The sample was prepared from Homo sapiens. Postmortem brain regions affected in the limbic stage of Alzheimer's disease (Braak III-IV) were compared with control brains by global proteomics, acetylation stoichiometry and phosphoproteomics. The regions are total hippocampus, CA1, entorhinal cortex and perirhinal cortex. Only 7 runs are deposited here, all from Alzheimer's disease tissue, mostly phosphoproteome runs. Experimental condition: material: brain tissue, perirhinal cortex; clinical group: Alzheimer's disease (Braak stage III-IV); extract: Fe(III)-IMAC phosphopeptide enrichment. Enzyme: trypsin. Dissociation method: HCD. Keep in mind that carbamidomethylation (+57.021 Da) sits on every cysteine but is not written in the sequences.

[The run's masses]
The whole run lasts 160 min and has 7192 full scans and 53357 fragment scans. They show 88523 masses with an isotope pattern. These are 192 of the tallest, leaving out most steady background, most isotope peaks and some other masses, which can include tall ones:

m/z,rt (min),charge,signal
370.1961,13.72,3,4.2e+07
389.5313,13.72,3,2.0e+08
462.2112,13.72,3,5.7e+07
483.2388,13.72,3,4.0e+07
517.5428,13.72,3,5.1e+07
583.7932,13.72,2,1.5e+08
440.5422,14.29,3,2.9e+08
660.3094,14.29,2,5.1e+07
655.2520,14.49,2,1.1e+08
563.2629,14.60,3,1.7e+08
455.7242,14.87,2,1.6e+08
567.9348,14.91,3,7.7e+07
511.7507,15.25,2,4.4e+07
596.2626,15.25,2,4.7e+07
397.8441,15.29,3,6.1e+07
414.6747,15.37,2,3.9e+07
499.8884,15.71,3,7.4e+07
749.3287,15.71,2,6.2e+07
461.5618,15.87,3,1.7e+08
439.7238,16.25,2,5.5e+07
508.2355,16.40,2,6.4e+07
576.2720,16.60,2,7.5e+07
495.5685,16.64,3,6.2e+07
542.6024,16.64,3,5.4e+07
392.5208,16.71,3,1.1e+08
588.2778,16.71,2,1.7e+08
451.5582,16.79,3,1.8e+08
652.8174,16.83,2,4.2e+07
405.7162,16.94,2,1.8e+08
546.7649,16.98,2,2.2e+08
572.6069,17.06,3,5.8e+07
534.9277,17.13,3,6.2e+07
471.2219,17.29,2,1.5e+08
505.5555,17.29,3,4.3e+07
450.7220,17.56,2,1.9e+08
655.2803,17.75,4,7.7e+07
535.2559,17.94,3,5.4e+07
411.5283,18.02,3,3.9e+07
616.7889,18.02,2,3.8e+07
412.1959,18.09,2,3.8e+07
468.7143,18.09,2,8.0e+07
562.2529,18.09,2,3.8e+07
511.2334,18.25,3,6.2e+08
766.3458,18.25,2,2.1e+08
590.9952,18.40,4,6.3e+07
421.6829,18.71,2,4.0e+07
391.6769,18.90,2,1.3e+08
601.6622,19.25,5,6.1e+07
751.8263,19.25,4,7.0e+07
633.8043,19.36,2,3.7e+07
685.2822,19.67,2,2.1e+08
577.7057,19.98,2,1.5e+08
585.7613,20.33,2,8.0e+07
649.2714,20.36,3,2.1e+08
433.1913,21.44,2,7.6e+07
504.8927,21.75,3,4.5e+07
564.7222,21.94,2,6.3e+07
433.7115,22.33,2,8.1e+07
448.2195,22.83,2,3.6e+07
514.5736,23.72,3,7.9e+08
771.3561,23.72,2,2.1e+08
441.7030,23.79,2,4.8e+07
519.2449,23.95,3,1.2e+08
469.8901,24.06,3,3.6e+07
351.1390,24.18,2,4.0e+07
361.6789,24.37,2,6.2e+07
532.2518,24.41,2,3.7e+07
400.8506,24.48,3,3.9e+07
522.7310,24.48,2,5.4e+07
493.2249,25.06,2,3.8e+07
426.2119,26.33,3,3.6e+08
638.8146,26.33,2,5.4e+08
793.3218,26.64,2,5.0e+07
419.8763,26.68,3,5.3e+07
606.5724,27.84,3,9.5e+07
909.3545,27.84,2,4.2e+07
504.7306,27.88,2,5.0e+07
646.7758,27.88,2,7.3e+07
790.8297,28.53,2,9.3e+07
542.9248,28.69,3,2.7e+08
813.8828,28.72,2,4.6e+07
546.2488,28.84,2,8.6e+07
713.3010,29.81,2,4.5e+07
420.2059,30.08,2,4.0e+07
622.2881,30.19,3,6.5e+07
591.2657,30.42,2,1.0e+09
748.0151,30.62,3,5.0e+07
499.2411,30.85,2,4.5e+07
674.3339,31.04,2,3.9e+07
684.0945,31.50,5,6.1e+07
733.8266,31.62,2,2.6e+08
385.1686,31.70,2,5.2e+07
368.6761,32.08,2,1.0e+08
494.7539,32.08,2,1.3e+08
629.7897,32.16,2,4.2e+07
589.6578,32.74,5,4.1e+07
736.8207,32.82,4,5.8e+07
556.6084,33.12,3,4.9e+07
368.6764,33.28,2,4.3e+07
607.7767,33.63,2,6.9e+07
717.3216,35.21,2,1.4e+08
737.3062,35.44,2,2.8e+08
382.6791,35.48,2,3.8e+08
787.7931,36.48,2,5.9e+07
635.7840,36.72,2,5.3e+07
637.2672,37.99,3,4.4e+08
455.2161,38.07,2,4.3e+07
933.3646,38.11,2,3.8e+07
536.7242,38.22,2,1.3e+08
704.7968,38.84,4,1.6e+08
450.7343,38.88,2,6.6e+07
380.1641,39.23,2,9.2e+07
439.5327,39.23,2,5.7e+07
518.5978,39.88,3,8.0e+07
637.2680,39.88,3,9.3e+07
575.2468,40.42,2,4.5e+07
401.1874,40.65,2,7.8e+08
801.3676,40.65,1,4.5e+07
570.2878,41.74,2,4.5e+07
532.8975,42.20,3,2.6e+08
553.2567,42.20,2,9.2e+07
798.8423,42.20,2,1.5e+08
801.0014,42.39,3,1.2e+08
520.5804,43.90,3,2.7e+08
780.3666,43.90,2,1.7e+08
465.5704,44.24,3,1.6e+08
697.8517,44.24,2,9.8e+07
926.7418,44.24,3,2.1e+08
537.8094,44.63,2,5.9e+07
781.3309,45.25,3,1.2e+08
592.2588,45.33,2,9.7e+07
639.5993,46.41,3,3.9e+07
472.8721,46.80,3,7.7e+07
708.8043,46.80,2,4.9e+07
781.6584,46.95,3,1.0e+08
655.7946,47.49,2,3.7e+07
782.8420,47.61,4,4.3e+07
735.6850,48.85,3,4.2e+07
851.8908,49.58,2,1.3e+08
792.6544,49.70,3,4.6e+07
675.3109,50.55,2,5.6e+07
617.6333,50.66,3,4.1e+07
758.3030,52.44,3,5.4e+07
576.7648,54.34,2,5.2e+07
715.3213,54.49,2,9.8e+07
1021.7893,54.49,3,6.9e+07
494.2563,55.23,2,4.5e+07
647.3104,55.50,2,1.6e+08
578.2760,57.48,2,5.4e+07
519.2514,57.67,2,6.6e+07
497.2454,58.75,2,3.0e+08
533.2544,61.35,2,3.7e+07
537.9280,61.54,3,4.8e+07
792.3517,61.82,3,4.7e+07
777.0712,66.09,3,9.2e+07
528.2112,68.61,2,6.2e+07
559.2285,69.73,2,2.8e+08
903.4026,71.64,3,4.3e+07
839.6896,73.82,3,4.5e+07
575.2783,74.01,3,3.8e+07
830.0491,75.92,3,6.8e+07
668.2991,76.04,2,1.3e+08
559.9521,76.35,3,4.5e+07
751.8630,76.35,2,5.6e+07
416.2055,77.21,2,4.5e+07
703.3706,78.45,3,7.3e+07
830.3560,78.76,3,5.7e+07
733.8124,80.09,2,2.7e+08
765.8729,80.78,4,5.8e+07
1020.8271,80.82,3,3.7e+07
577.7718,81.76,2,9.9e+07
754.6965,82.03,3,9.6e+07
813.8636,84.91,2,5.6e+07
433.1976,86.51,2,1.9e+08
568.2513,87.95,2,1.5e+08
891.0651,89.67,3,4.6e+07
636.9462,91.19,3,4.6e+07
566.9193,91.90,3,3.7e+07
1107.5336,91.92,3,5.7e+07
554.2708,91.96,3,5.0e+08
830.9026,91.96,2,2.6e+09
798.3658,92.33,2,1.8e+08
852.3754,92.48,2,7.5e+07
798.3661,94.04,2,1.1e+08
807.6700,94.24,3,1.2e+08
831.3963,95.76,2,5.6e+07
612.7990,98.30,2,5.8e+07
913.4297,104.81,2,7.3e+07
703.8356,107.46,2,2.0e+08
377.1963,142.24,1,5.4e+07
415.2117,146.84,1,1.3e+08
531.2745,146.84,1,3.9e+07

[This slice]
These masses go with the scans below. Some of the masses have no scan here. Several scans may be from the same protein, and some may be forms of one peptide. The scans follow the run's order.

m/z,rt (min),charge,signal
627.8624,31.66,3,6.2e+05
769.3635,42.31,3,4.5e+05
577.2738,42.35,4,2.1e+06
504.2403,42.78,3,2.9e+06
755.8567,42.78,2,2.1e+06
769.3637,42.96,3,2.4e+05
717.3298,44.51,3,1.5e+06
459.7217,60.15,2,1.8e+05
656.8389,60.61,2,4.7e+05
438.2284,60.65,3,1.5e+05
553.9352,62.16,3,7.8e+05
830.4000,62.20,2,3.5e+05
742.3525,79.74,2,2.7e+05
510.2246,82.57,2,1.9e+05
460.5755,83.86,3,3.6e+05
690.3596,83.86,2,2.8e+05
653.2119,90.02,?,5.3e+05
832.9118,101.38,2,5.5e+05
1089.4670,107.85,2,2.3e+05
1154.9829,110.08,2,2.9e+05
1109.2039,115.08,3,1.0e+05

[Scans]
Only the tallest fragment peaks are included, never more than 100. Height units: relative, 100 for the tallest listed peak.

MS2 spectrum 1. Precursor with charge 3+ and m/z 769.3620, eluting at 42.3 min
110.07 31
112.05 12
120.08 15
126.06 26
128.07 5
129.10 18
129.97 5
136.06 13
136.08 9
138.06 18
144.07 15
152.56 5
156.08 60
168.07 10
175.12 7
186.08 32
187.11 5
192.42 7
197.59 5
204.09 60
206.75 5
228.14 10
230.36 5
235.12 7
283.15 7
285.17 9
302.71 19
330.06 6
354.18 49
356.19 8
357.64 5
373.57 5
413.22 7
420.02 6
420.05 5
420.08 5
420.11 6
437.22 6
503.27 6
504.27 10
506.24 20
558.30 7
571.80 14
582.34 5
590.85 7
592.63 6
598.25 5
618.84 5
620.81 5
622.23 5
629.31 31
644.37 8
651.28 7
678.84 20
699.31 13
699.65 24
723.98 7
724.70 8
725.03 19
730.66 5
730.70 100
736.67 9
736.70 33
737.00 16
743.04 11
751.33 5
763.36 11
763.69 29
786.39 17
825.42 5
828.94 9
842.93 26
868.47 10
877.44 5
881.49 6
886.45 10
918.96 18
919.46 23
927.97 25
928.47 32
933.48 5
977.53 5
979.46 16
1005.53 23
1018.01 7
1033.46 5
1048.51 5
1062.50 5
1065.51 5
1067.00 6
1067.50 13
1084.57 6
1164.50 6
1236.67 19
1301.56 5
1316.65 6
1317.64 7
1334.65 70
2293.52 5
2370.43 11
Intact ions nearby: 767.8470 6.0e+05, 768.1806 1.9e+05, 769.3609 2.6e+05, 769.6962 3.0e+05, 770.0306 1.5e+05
Top candidate: RQPSIASQHHDVTNIST(+79.97)PTH
Confidence: high, 90%
Other possibilities: RQPSIASQHHDVTNIS(+79.97)TPTH - very low, 5%
Positional isomers that this scan does not fully resolve.
From: Isoform D of Plasma membrane calcium-transporting ATPase 1 (ATP2B1, P20020-1) (or a close relative)
Explained peaks for the leading candidate: 156.08 is y1, 354.18 is y3, 622.23 is y5, 1164.50 is y10, 1301.56 is y11, 651.28 is y11++, 285.17 is b2, 582.34 is b5, 868.47 is b8, 1005.53 is b9, 503.27 is b9++, 571.80 is b10++, 629.31 is b11++, 678.84 is b12++, 786.39 is b14++, 842.93 is b15++, 886.45 is b16++, 437.22 is y4-H3PO4, 877.44 is b16-H2O++, 927.97 is b17-H3PO4++, 1067.00 is b19-H2O++, 1067.50 is b19-NH3++, 977.53 is a9, 736.70 is precursor-H3PO4+++, 763.36 is precursor-H2O+++, 763.69 is precursor-NH3+++, 110.07 is Imm-H, 928.47 is b17-H3PO4++ 13C

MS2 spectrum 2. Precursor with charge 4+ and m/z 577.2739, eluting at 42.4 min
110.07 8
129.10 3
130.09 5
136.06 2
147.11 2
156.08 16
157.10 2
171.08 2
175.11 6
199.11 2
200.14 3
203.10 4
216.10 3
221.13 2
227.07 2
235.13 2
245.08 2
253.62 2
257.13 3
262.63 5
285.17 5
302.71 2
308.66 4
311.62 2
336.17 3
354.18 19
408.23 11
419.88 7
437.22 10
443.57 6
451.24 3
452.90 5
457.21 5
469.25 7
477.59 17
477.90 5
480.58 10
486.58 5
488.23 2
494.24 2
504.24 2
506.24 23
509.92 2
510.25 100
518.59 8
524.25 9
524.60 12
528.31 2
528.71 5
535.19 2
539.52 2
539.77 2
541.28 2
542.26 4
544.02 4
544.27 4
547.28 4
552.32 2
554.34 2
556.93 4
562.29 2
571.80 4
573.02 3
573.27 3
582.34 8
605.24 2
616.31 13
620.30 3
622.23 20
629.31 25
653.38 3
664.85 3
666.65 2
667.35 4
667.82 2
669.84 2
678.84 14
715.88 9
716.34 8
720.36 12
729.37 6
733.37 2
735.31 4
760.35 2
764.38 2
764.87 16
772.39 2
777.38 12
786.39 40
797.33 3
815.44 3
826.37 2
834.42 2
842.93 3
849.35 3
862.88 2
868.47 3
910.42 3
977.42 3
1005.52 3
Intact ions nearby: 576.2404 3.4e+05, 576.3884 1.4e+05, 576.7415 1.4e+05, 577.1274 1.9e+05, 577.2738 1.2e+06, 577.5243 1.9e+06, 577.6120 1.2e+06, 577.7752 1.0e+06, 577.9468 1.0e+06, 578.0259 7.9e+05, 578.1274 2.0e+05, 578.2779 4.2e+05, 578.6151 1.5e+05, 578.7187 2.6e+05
Same neutral mass as scan 1, at another charge and at about the same time. Recurring here: that scan's b10++, b11++, b12++, b14++, b15++, y1, y3 and y5.
Top candidate: RQPSIASQHHDVTNIST(+79.97)PTH
Confidence: very high, 98%
From: Isoform D of Plasma membrane calcium-transporting ATPase 1 (ATP2B1, P20020-1) (or a close relative)
Explained peaks: 156.08 is y1, 257.13 is y2, 354.18 is y3, 535.19 is y4, 622.23 is y5, 311.62 is y5++, 735.31 is y6, 849.35 is y7, 862.88 is y15++, 506.24 is y18++++, 285.17 is b2, 469.25 is b4, 235.13 is b4++, 582.34 is b5, 653.38 is b6, 868.47 is b8, 1005.52 is b9, 571.80 is b10++, 629.31 is b11++, 419.88 is b11+++, 678.84 is b12++, 452.90 is b12+++, 729.37 is b13++, 486.58 is b13+++, 786.39 is b14++, 524.60 is b14+++, 842.93 is b15++, 562.29 is b15+++, 336.17 is y3-H2O, 437.22 is y4-H3PO4, 524.25 is y5-H3PO4, 262.63 is y5-H3PO4++, 910.42 is y16-H2O++, 451.24 is b4-H2O, 620.30 is b11-H2O++, 669.84 is b12-H2O++, 720.36 is b13-H2O++, 777.38 is b14-H2O++, 834.42 is b15-NH3++, 554.34 is a5, 573.02 is precursor-NH3++++, 199.11 is int. PT, 216.10 is int. SQ, 110.07 is Imm-H, 573.27 is precursor-NH3++++ 13C

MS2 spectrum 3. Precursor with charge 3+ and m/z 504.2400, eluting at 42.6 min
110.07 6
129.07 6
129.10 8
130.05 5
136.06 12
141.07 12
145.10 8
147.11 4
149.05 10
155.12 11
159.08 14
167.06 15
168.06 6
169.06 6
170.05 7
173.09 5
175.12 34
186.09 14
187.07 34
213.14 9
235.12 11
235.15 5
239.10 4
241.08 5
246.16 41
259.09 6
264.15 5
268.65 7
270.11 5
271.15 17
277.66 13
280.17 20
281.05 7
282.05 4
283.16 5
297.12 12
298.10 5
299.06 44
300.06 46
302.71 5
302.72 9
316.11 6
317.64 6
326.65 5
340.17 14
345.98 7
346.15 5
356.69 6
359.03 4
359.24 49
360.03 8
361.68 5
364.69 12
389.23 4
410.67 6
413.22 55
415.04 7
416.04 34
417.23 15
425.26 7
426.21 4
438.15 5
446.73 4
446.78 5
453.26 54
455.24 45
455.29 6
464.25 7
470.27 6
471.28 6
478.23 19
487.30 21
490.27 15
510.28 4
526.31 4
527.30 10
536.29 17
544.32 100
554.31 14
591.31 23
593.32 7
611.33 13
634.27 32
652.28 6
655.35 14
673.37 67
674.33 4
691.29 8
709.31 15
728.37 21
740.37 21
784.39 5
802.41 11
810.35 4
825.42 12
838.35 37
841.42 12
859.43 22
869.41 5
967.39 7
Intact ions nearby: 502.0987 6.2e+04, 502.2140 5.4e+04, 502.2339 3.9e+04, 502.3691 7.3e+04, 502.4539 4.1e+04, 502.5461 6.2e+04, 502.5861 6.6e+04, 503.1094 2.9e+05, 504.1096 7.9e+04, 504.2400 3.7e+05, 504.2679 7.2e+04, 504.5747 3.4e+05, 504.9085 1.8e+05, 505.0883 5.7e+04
Top candidate: RNS(+79.97)LTGEEGQLAR
Confidence: very high, 99%
From: Sphingosine-1-phosphate phosphatase 1 (SGPP1, Q9BX95)
Explained peaks: 175.12 is y1, 246.16 is y2, 359.24 is y3, 487.30 is y4, 544.32 is y5, 673.37 is y6, 802.41 is y7, 859.43 is y8, 271.15 is b2, 438.15 is b3, 652.28 is b5, 326.65 is b5++, 709.31 is b6, 838.35 is b7, 967.39 is b8, 470.27 is y4-NH3, 527.30 is y5-NH3, 264.15 is y5-NH3++, 655.35 is y6-H2O, 784.39 is y7-H2O, 841.42 is y8-H2O, 340.17 is b3-H3PO4, 453.26 is b4-H3PO4, 554.31 is b5-H3PO4, 634.27 is b5-H2O, 277.66 is b5-H3PO4++, 317.64 is b5-H2O++, 611.33 is b6-H3PO4, 691.29 is b6-H2O, 346.15 is b6-H2O++, 740.37 is b7-H3PO4, 410.67 is b7-H2O++, 869.41 is b8-H3PO4, 810.35 is a7, 141.07 is int. TG-H2O, 159.08 is int. TG, 169.06 is int. GE-H2O, 186.09 is int. GQ, 187.07 is int. GE, 241.08 is int. EE-H2O, 259.09 is int. EE, 282.05 is int. NS(+79.97), 298.10 is int. GEE-H2O, 316.11 is int. GEE

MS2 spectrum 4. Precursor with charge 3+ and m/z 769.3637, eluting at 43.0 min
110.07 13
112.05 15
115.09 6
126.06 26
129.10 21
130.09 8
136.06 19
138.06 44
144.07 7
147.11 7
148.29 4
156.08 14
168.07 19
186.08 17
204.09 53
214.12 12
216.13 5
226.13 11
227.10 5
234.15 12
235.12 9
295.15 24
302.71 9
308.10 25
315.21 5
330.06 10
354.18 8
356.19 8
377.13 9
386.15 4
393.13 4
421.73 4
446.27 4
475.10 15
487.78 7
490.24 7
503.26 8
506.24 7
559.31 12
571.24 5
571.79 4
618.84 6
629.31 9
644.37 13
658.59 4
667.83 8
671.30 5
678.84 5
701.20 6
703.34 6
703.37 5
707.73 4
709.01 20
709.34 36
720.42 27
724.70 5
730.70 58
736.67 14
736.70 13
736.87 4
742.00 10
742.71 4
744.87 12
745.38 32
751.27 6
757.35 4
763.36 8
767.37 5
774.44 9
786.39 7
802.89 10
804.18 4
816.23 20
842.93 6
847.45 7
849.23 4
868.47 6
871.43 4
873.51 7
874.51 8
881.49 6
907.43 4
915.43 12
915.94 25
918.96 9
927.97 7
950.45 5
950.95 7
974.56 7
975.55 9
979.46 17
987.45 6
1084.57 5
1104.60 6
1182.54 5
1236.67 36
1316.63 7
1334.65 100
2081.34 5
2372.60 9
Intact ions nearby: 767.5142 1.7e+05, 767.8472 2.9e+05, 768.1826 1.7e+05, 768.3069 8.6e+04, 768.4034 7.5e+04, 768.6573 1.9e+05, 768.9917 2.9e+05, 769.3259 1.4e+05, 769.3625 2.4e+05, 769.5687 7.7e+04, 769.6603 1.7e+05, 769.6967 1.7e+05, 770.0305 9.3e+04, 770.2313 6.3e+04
Same neutral mass as scan 2, at another charge. The peaks in common include that scan's b8, b10++, b11++, b12++, b14++, b15++, y1 and y3.
Top candidate: RQPSIASQHHDVTNIST(+79.97)PTH
Confidence: low, 55%
Other possibilities: RQPSIASQHHDVTNIS(+79.97)TPTH - very low, 30%
Positional isomers that this scan does not fully resolve.
From: Isoform D of Plasma membrane calcium-transporting ATPase 1 (ATP2B1, P20020-1) (or a close relative)
Explained peaks for the leading candidate: 156.08 is y1, 354.18 is y3, 868.47 is b8, 571.79 is b10++, 629.31 is b11++, 678.84 is b12++, 786.39 is b14++, 842.93 is b15++, 927.97 is b17-H3PO4++, 736.70 is precursor-H3PO4+++, 763.36 is precursor-H2O+++, 110.07 is Imm-H

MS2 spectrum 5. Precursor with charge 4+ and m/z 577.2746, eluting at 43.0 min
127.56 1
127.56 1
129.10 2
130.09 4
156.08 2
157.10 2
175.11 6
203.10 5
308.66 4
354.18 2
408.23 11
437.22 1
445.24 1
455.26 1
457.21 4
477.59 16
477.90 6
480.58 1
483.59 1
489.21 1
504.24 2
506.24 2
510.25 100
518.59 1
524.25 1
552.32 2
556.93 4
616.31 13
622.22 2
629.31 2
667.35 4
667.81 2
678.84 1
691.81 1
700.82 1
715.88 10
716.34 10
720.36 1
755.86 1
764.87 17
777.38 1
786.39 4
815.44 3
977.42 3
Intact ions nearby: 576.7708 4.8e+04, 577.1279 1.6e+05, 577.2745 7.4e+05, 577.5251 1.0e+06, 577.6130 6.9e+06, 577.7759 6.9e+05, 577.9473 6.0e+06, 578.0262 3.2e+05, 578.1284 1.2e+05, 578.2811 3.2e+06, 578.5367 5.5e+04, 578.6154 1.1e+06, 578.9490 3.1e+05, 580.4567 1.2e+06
Top candidate: none found

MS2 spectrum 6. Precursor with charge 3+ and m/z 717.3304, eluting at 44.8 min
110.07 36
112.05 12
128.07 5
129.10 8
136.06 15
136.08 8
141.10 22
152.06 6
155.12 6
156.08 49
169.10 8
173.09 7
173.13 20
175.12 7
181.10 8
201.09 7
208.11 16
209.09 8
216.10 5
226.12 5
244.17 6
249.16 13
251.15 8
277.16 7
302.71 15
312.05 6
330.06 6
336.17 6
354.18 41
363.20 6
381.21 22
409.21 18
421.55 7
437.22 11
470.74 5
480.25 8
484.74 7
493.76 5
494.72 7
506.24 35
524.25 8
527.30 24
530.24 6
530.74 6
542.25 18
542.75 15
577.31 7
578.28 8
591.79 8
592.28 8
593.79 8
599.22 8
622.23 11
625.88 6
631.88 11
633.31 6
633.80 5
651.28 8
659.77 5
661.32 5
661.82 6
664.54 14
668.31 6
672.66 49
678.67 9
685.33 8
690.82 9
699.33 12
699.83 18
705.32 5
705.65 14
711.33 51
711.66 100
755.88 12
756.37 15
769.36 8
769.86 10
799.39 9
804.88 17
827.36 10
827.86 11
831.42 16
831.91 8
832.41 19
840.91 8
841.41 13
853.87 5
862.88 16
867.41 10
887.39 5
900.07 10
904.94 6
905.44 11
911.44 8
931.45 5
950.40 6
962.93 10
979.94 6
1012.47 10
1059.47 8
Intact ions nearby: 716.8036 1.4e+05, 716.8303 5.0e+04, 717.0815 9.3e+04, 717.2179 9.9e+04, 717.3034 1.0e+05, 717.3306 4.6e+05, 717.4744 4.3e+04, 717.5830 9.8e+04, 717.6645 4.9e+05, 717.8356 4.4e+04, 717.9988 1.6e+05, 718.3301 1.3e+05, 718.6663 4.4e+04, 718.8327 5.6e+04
Compared with scan 2, the neutral mass is about 156.10 Da lighter. Shared peaks include scan 2's y1, y3 and y15++.
Top candidate: QPSIAS(+79.97)QHHDVTNISTPTH
Confidence: low, 50%
Other possibilities: QPSIASQHHDVT(+79.97)NISTPTH - low, 40%
Positional isomers that this scan does not fully resolve.
From: Isoform D of Plasma membrane calcium-transporting ATPase 1 (ATP2B1, P20020-1) (or a close relative)
Explained peaks for the leading candidate: 156.08 is y1, 354.18 is y3, 542.25 is y5, 827.36 is y14++, 862.88 is y15++, 962.93 is y17++, 226.12 is b2, 336.17 is y3-H2O, 437.22 is y4-H2O, 524.25 is y5-H2O, 853.87 is y15-H2O++, 208.11 is b2-H2O, 209.09 is b2-NH3, 409.21 is b4-NH3, 480.25 is b5-NH3, 831.42 is b8-H3PO4, 484.74 is b9-H3PO4++, 591.79 is b11-H3PO4++, 699.33 is b13-H3PO4++, 755.88 is b14-H3PO4++, 799.39 is b15-H3PO4++, 711.33 is precursor-H2O+++, 711.66 is precursor-NH3+++, 110.07 is Imm-H, 756.37 is b14-H3PO4++ 13C, 827.86 is y14++ 13C

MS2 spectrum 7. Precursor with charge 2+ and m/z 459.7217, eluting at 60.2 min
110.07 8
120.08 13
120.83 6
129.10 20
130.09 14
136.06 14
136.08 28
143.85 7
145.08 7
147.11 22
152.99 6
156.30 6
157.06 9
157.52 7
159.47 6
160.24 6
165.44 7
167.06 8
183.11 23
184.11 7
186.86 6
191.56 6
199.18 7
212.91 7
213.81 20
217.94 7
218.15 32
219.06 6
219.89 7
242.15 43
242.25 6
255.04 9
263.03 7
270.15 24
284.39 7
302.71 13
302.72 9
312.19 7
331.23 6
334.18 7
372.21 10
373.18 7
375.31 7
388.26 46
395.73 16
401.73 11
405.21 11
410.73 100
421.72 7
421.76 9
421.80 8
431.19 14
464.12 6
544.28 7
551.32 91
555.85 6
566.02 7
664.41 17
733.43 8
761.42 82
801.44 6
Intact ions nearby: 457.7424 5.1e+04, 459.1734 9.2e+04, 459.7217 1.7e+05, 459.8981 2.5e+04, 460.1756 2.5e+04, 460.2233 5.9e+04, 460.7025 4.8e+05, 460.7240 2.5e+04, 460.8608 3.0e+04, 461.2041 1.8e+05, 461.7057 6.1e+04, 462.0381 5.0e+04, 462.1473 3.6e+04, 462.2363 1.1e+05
Top candidate: SS(+79.97)LYGIAK
Confidence: moderate, 65%
Other possibilities: S(+79.97)SLYGIAK - very low, 30%
Positional isomers that this scan does not fully resolve.
From: DENN domain-containing protein 4C (DENND4C, Q5VZ89)
Explained peaks for the leading candidate: 147.11 is y1, 218.15 is y2, 331.23 is y3, 388.26 is y4, 551.32 is y5, 664.41 is y6, 255.04 is b2, 129.10 is y1-H2O, 130.09 is y1-NH3, 733.43 is y7-H3PO4, 157.06 is b2-H3PO4, 270.15 is b3-H3PO4, 410.73 is precursor-H3PO4++, 242.15 is int. GIA, 334.18 is int. LYG, 405.21 is int. YGIA, 136.08 is Imm-Y

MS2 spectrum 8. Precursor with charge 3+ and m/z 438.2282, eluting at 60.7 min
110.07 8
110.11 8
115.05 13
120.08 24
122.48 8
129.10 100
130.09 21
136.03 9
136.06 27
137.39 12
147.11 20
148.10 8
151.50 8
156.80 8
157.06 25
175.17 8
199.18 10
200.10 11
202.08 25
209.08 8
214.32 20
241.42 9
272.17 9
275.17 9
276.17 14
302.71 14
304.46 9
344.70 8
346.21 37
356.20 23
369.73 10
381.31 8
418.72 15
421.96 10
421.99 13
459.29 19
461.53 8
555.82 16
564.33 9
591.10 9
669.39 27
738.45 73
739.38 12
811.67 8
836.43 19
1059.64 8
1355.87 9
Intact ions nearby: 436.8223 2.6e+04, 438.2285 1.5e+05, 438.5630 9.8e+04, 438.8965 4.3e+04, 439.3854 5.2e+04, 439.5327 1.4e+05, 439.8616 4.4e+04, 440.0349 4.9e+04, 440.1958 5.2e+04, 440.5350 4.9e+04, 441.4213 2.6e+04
Top candidate: SNFKPS(+79.97)LLAQK
Confidence: very high, 99%
From: AP-2 complex subunit mu (AP2M1, Q96CW1)
Explained peaks: 147.11 is y1, 275.17 is y2, 346.21 is y3, 459.29 is y4, 739.38 is y6, 836.43 is y7, 418.72 is y7++, 202.08 is b2, 129.10 is y1-H2O, 130.09 is y1-NH3, 738.45 is y7-H3PO4, 369.73 is y7-H3PO4++, 564.33 is y10-H3PO4++, 120.08 is Imm-F

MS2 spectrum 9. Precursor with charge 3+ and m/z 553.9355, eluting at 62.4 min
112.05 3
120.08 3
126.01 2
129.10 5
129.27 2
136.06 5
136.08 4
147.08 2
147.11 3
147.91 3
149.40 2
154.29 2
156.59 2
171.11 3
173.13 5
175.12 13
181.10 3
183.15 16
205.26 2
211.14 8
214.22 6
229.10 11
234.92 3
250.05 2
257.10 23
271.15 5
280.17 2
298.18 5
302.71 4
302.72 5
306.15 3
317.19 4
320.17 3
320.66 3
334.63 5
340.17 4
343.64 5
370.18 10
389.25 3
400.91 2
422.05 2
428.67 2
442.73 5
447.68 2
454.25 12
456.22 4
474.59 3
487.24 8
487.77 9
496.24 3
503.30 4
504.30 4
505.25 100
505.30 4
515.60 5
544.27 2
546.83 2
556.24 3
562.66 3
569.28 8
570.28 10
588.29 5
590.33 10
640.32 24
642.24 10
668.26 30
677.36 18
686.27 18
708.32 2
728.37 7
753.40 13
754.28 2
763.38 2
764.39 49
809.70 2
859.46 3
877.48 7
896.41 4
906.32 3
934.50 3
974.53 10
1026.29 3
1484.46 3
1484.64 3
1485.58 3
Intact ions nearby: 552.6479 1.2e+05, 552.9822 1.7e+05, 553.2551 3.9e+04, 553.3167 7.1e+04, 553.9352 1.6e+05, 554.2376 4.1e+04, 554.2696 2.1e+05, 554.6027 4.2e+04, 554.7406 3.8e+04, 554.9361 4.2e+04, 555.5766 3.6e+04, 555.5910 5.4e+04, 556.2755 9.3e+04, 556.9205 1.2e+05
Top candidate: RNS(+79.97)FTPLSSSNTIR
Confidence: high, 95%
From: 6-phosphofructo-2-kinase/fructose-2,6-bisphosphatase 2 (PFKFB2, O60825)
Explained peaks: 175.12 is y1, 389.25 is y3, 503.30 is y4, 590.33 is y5, 677.36 is y6, 764.39 is y7, 877.48 is y8, 974.53 is y9, 487.77 is y9++, 271.15 is b2, 686.27 is b5, 343.64 is b5++, 896.41 is b7, 859.46 is y8-H2O, 340.17 is b3-H3PO4, 487.24 is b4-H3PO4, 588.29 is b5-H3PO4, 668.26 is b5-H2O, 334.63 is b5-H2O++, 280.17 is int. PLS-H2O, 298.18 is int. PLS, 120.08 is Imm-F

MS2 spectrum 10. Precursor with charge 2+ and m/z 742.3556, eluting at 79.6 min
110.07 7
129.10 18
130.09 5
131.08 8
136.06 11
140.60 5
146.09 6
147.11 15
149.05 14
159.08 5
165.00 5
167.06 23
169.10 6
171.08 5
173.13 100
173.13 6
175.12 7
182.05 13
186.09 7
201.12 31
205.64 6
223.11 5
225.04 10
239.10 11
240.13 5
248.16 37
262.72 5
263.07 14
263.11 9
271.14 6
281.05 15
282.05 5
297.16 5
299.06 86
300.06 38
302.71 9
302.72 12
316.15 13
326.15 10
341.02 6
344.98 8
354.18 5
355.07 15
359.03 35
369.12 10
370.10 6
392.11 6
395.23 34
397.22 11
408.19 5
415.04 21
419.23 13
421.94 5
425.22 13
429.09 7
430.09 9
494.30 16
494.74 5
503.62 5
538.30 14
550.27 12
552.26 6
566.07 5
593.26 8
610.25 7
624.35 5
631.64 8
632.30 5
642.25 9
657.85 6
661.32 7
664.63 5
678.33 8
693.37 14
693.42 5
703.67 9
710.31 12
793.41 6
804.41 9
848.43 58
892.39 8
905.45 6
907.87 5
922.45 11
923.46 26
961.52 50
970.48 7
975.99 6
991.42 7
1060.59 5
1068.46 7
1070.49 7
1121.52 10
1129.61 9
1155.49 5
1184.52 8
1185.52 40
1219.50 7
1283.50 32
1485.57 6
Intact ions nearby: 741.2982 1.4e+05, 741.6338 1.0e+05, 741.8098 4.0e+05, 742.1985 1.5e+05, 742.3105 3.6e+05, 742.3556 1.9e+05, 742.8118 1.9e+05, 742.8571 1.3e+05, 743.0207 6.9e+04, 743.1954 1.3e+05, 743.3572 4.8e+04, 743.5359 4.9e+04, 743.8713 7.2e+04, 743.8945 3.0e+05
Top candidate: AGQS(+79.97)VIGLQMGTNK
Confidence: very high, 99%
From: Calponin-3 (CNN3, Q15417)
Explained peaks: 147.11 is y1, 419.23 is y4, 550.27 is y5, 678.33 is y6, 848.43 is y8, 961.52 is y9, 1060.59 is y10, 129.10 is y1-H2O, 130.09 is y1-NH3, 1129.61 is y11-H3PO4, 657.85 is y13-H3PO4++, 326.15 is b4-H3PO4, 425.22 is b5-H3PO4, 538.30 is b6-H3PO4, 693.37 is precursor-H3PO4++

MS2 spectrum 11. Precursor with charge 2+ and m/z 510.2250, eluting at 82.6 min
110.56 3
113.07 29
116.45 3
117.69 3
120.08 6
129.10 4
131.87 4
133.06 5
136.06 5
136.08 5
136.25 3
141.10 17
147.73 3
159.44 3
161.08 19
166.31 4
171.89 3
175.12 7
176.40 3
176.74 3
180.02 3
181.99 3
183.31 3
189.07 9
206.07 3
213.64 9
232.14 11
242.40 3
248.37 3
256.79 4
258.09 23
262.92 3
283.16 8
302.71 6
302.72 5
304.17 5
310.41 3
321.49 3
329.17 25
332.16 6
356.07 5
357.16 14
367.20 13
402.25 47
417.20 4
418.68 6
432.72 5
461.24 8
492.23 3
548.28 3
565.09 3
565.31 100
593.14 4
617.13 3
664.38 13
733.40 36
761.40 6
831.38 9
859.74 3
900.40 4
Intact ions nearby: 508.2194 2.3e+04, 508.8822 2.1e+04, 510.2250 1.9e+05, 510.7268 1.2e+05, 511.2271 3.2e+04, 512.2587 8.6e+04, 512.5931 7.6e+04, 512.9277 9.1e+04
Top candidate: GMS(+79.97)VYGLGR
Confidence: very high, 99%
From: Calponin-3 (CNN3, Q15417)
Explained peaks: 175.12 is y1, 232.14 is y2, 402.25 is y4, 565.31 is y5, 283.16 is y5++, 664.38 is y6, 831.38 is y7, 189.07 is b2, 356.07 is b3, 548.28 is y5-NH3, 733.40 is y7-H3PO4, 367.20 is y7-H3PO4++, 432.72 is y8-H3PO4++, 258.09 is b3-H3PO4, 357.16 is b4-H3PO4, 161.08 is a2, 461.24 is precursor-H3PO4++, 136.08 is Imm-Y

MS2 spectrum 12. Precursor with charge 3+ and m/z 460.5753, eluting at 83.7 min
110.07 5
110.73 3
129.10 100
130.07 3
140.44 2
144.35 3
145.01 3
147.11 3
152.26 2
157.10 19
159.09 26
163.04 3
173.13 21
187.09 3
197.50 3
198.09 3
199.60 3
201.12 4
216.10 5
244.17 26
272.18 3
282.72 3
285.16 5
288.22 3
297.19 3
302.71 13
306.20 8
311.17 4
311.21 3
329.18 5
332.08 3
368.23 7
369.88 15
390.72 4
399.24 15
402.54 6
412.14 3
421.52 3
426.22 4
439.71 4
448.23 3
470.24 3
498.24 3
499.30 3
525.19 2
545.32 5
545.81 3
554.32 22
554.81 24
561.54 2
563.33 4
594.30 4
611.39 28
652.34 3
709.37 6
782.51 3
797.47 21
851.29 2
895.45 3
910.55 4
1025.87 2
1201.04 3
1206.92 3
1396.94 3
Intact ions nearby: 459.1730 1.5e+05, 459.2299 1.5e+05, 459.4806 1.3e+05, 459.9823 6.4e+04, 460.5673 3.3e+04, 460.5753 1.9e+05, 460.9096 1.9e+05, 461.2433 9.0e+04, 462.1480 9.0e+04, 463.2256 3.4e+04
Top candidate: GVQSLWGS(+79.97)LKPK
Confidence: very high, 99%
From: Amyloid beta precursor protein binding family B member 1 (APBB1, O00213)
Explained peaks: 147.11 is y1, 244.17 is y2, 652.34 is y5, 709.37 is y6, 895.45 is y7, 448.23 is y7++, 157.10 is b2, 285.16 is b3, 611.39 is y6-H3PO4, 306.20 is y6-H3PO4++, 797.47 is y7-H3PO4, 399.24 is y7-H3PO4++, 439.71 is y7-NH3++, 910.55 is y8-H3PO4, 499.30 is y9-H3PO4++, 563.33 is y10-H3PO4++, 129.10 is a2, 173.13 is int. SL-CO, 198.09 is int. QS-H2O, 201.12 is int. SL, 216.10 is int. QS, 311.17 is int. QSL-H2O, 329.18 is int. QSL, 159.09 is Imm-W

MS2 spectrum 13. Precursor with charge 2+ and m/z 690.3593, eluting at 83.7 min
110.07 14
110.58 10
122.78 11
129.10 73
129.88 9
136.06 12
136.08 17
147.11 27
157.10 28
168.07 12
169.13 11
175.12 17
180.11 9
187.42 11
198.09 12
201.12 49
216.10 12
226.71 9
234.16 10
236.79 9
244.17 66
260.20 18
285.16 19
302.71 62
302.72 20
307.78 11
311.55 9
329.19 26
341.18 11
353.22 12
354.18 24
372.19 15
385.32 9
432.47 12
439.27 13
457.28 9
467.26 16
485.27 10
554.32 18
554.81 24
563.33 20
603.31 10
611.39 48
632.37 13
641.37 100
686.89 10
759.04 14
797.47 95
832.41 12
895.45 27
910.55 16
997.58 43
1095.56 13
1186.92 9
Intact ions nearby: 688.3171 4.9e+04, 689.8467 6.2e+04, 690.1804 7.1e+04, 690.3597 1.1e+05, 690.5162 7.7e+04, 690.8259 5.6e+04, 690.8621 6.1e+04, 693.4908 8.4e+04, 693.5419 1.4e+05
The same neutral mass as scan 12, in a different charge state and at about the same time. Shared peaks include scan 12's b2, b3, y1, y2 and y7.
Top candidate: GVQSLWGS(+79.97)LKPK
Confidence: very high, 99%
From: Amyloid beta precursor protein binding family B member 1 (APBB1, O00213)
Explained peaks: 147.11 is y1, 244.17 is y2, 895.45 is y7, 1095.56 is y9, 157.10 is b2, 285.16 is b3, 372.19 is b4, 485.27 is b5, 611.39 is y6-H3PO4, 797.47 is y7-H3PO4, 910.55 is y8-H3PO4, 997.58 is y9-H3PO4, 563.33 is y10-H3PO4++, 603.31 is y10-H2O++, 354.18 is b4-H2O, 467.26 is b5-H2O, 129.10 is a2, 457.28 is a5, 641.37 is precursor-H3PO4++, 198.09 is int. QS-H2O, 201.12 is int. SL, 216.10 is int. QS

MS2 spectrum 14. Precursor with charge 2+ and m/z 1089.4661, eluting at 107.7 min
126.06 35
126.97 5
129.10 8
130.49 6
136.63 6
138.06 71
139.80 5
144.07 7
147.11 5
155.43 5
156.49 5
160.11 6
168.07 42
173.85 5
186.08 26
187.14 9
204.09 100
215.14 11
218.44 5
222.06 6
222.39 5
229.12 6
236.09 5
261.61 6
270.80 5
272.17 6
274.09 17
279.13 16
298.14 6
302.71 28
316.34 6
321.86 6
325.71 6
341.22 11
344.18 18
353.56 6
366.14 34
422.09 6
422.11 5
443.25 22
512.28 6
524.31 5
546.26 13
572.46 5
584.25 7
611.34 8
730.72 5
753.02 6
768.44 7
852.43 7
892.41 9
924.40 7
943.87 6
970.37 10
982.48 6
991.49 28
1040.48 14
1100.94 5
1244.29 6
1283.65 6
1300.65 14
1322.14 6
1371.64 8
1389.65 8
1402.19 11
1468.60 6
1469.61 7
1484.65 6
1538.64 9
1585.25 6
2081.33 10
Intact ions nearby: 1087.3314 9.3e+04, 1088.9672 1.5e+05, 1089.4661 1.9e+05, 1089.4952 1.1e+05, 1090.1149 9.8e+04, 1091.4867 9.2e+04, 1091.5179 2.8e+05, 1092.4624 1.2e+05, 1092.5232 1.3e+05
Top candidate: no reliable match

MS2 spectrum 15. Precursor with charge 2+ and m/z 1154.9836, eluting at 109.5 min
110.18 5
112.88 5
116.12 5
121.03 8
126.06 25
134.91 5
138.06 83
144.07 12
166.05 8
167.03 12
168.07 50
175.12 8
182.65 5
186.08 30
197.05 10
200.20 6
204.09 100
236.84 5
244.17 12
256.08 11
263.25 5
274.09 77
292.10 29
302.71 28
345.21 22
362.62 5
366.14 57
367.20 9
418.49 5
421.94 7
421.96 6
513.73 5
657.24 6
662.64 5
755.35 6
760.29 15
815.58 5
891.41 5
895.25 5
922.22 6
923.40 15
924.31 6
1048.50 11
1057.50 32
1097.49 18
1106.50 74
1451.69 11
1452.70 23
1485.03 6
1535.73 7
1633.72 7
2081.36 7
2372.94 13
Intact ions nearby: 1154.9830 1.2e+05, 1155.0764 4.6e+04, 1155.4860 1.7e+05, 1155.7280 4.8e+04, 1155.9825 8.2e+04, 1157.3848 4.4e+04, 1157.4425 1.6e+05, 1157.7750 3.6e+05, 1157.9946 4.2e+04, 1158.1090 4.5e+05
Top candidate: no peptide assigned

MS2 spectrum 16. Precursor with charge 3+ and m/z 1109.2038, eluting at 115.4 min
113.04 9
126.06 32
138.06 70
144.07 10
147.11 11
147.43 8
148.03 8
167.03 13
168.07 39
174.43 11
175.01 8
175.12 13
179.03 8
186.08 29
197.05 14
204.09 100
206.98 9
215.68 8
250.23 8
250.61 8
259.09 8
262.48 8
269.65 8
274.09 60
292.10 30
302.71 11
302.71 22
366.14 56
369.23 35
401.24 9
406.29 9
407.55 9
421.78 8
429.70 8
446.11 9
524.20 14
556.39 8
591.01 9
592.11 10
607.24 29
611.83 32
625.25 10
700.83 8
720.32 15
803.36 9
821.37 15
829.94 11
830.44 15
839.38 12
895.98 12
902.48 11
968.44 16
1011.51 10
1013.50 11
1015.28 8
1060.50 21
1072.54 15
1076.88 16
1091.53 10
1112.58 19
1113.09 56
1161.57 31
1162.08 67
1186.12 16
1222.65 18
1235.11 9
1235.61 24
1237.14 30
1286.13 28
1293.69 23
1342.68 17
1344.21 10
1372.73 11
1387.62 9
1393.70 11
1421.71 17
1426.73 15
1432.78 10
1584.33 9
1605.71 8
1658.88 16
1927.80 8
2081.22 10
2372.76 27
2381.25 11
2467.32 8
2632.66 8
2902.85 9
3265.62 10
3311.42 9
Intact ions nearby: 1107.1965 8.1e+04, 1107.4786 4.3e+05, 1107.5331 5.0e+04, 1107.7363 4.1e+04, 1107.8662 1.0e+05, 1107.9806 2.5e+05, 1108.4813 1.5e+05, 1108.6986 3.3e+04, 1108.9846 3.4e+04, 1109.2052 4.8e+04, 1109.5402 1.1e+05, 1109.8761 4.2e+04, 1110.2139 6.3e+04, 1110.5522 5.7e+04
Top candidate: EPEEGTLTFPAQSLS(+79.97)PEPLPQEEEKLPPR
Confidence: moderate, 75%
Other possibilities: EPEEGTLTFPAQS(+79.97)LSPEPLPQEEEKLPPR - very low, 15%
Positional isomers that this scan does not fully resolve.
From: Amyloid beta precursor protein binding family B member 1 (APBB1, O00213)
Explained peaks for the leading candidate: 175.12 is y1, 369.23 is y3, 1222.65 is y10, 611.83 is y10++, 1432.78 is y12, 1658.88 is y14, 829.94 is y14++, 1013.50 is y17++, 1161.57 is y20++, 1235.11 is y21++, 1112.58 is y20-H3PO4++, 1186.12 is y21-H3PO4++, 524.20 is b5-H2O, 625.25 is b6-H2O, 839.38 is b8-H2O, 830.44 is y14++ 13C, 1162.08 is y20++ 13C, 1235.61 is y21++ 13C

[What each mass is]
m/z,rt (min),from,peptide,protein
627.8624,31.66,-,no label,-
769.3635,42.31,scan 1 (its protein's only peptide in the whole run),RQPSIASQHHDVTNIST(+79.97)PTH (site uncertain),ATP2B1 (or a close relative) (rests on one peptide)
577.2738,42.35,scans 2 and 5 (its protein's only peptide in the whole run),RQPSIASQHHDVTNIST(+79.97)PTH,ATP2B1 (or a close relative) (rests on one peptide)
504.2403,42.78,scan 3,RNS(+79.97)LTGEEGQLAR,SGPP1
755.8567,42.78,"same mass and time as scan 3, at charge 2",RNS(+79.97)LTGEEGQLAR,SGPP1
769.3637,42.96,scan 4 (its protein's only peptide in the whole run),RQPSIASQHHDVTNIST(+79.97)PTH (site uncertain),ATP2B1 (or a close relative) (rests on one peptide)
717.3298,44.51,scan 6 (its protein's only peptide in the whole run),QPSIAS(+79.97)QHHDVTNISTPTH (site uncertain),ATP2B1 (or a close relative) (rests on one peptide)
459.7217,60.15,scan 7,SS(+79.97)LYGIAK (site uncertain),DENND4C
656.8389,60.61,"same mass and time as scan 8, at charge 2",SNFKPS(+79.97)LLAQK,AP2M1
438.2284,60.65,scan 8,SNFKPS(+79.97)LLAQK,AP2M1
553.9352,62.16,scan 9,RNS(+79.97)FTPLSSSNTIR,PFKFB2
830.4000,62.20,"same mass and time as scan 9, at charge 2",RNS(+79.97)FTPLSSSNTIR,PFKFB2
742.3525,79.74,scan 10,AGQS(+79.97)VIGLQMGTNK,CNN3
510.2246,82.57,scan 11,GMS(+79.97)VYGLGR,CNN3
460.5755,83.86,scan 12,GVQSLWGS(+79.97)LKPK,APBB1
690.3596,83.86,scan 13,GVQSLWGS(+79.97)LKPK,APBB1
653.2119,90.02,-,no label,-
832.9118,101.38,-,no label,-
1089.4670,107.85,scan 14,no label,-
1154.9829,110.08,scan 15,no label,-
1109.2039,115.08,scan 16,EPEEGTLTFPAQSLS(+79.97)PEPLPQEEEKLPPR (site uncertain),APBB1

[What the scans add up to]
- Scans 1, 2, 4 and 6: 2 peptides of Isoform D of Plasma membrane calcium-transporting ATPase 1 (ATP2B1, P20020-1). These scans cover residues 1136-1155 of its 1258 residues. Each could also come from a close relative.
- Scans 10 and 11: 2 peptides of Calponin-3 (CNN3, Q15417). These scans cover residues 159-172 and 257-265 of its 329 residues.
- Scans 12, 13 and 16: 2 peptides of Amyloid beta precursor protein binding family B member 1 (APBB1, O00213). These scans cover residues 333-361 and 692-703 of its 710 residues.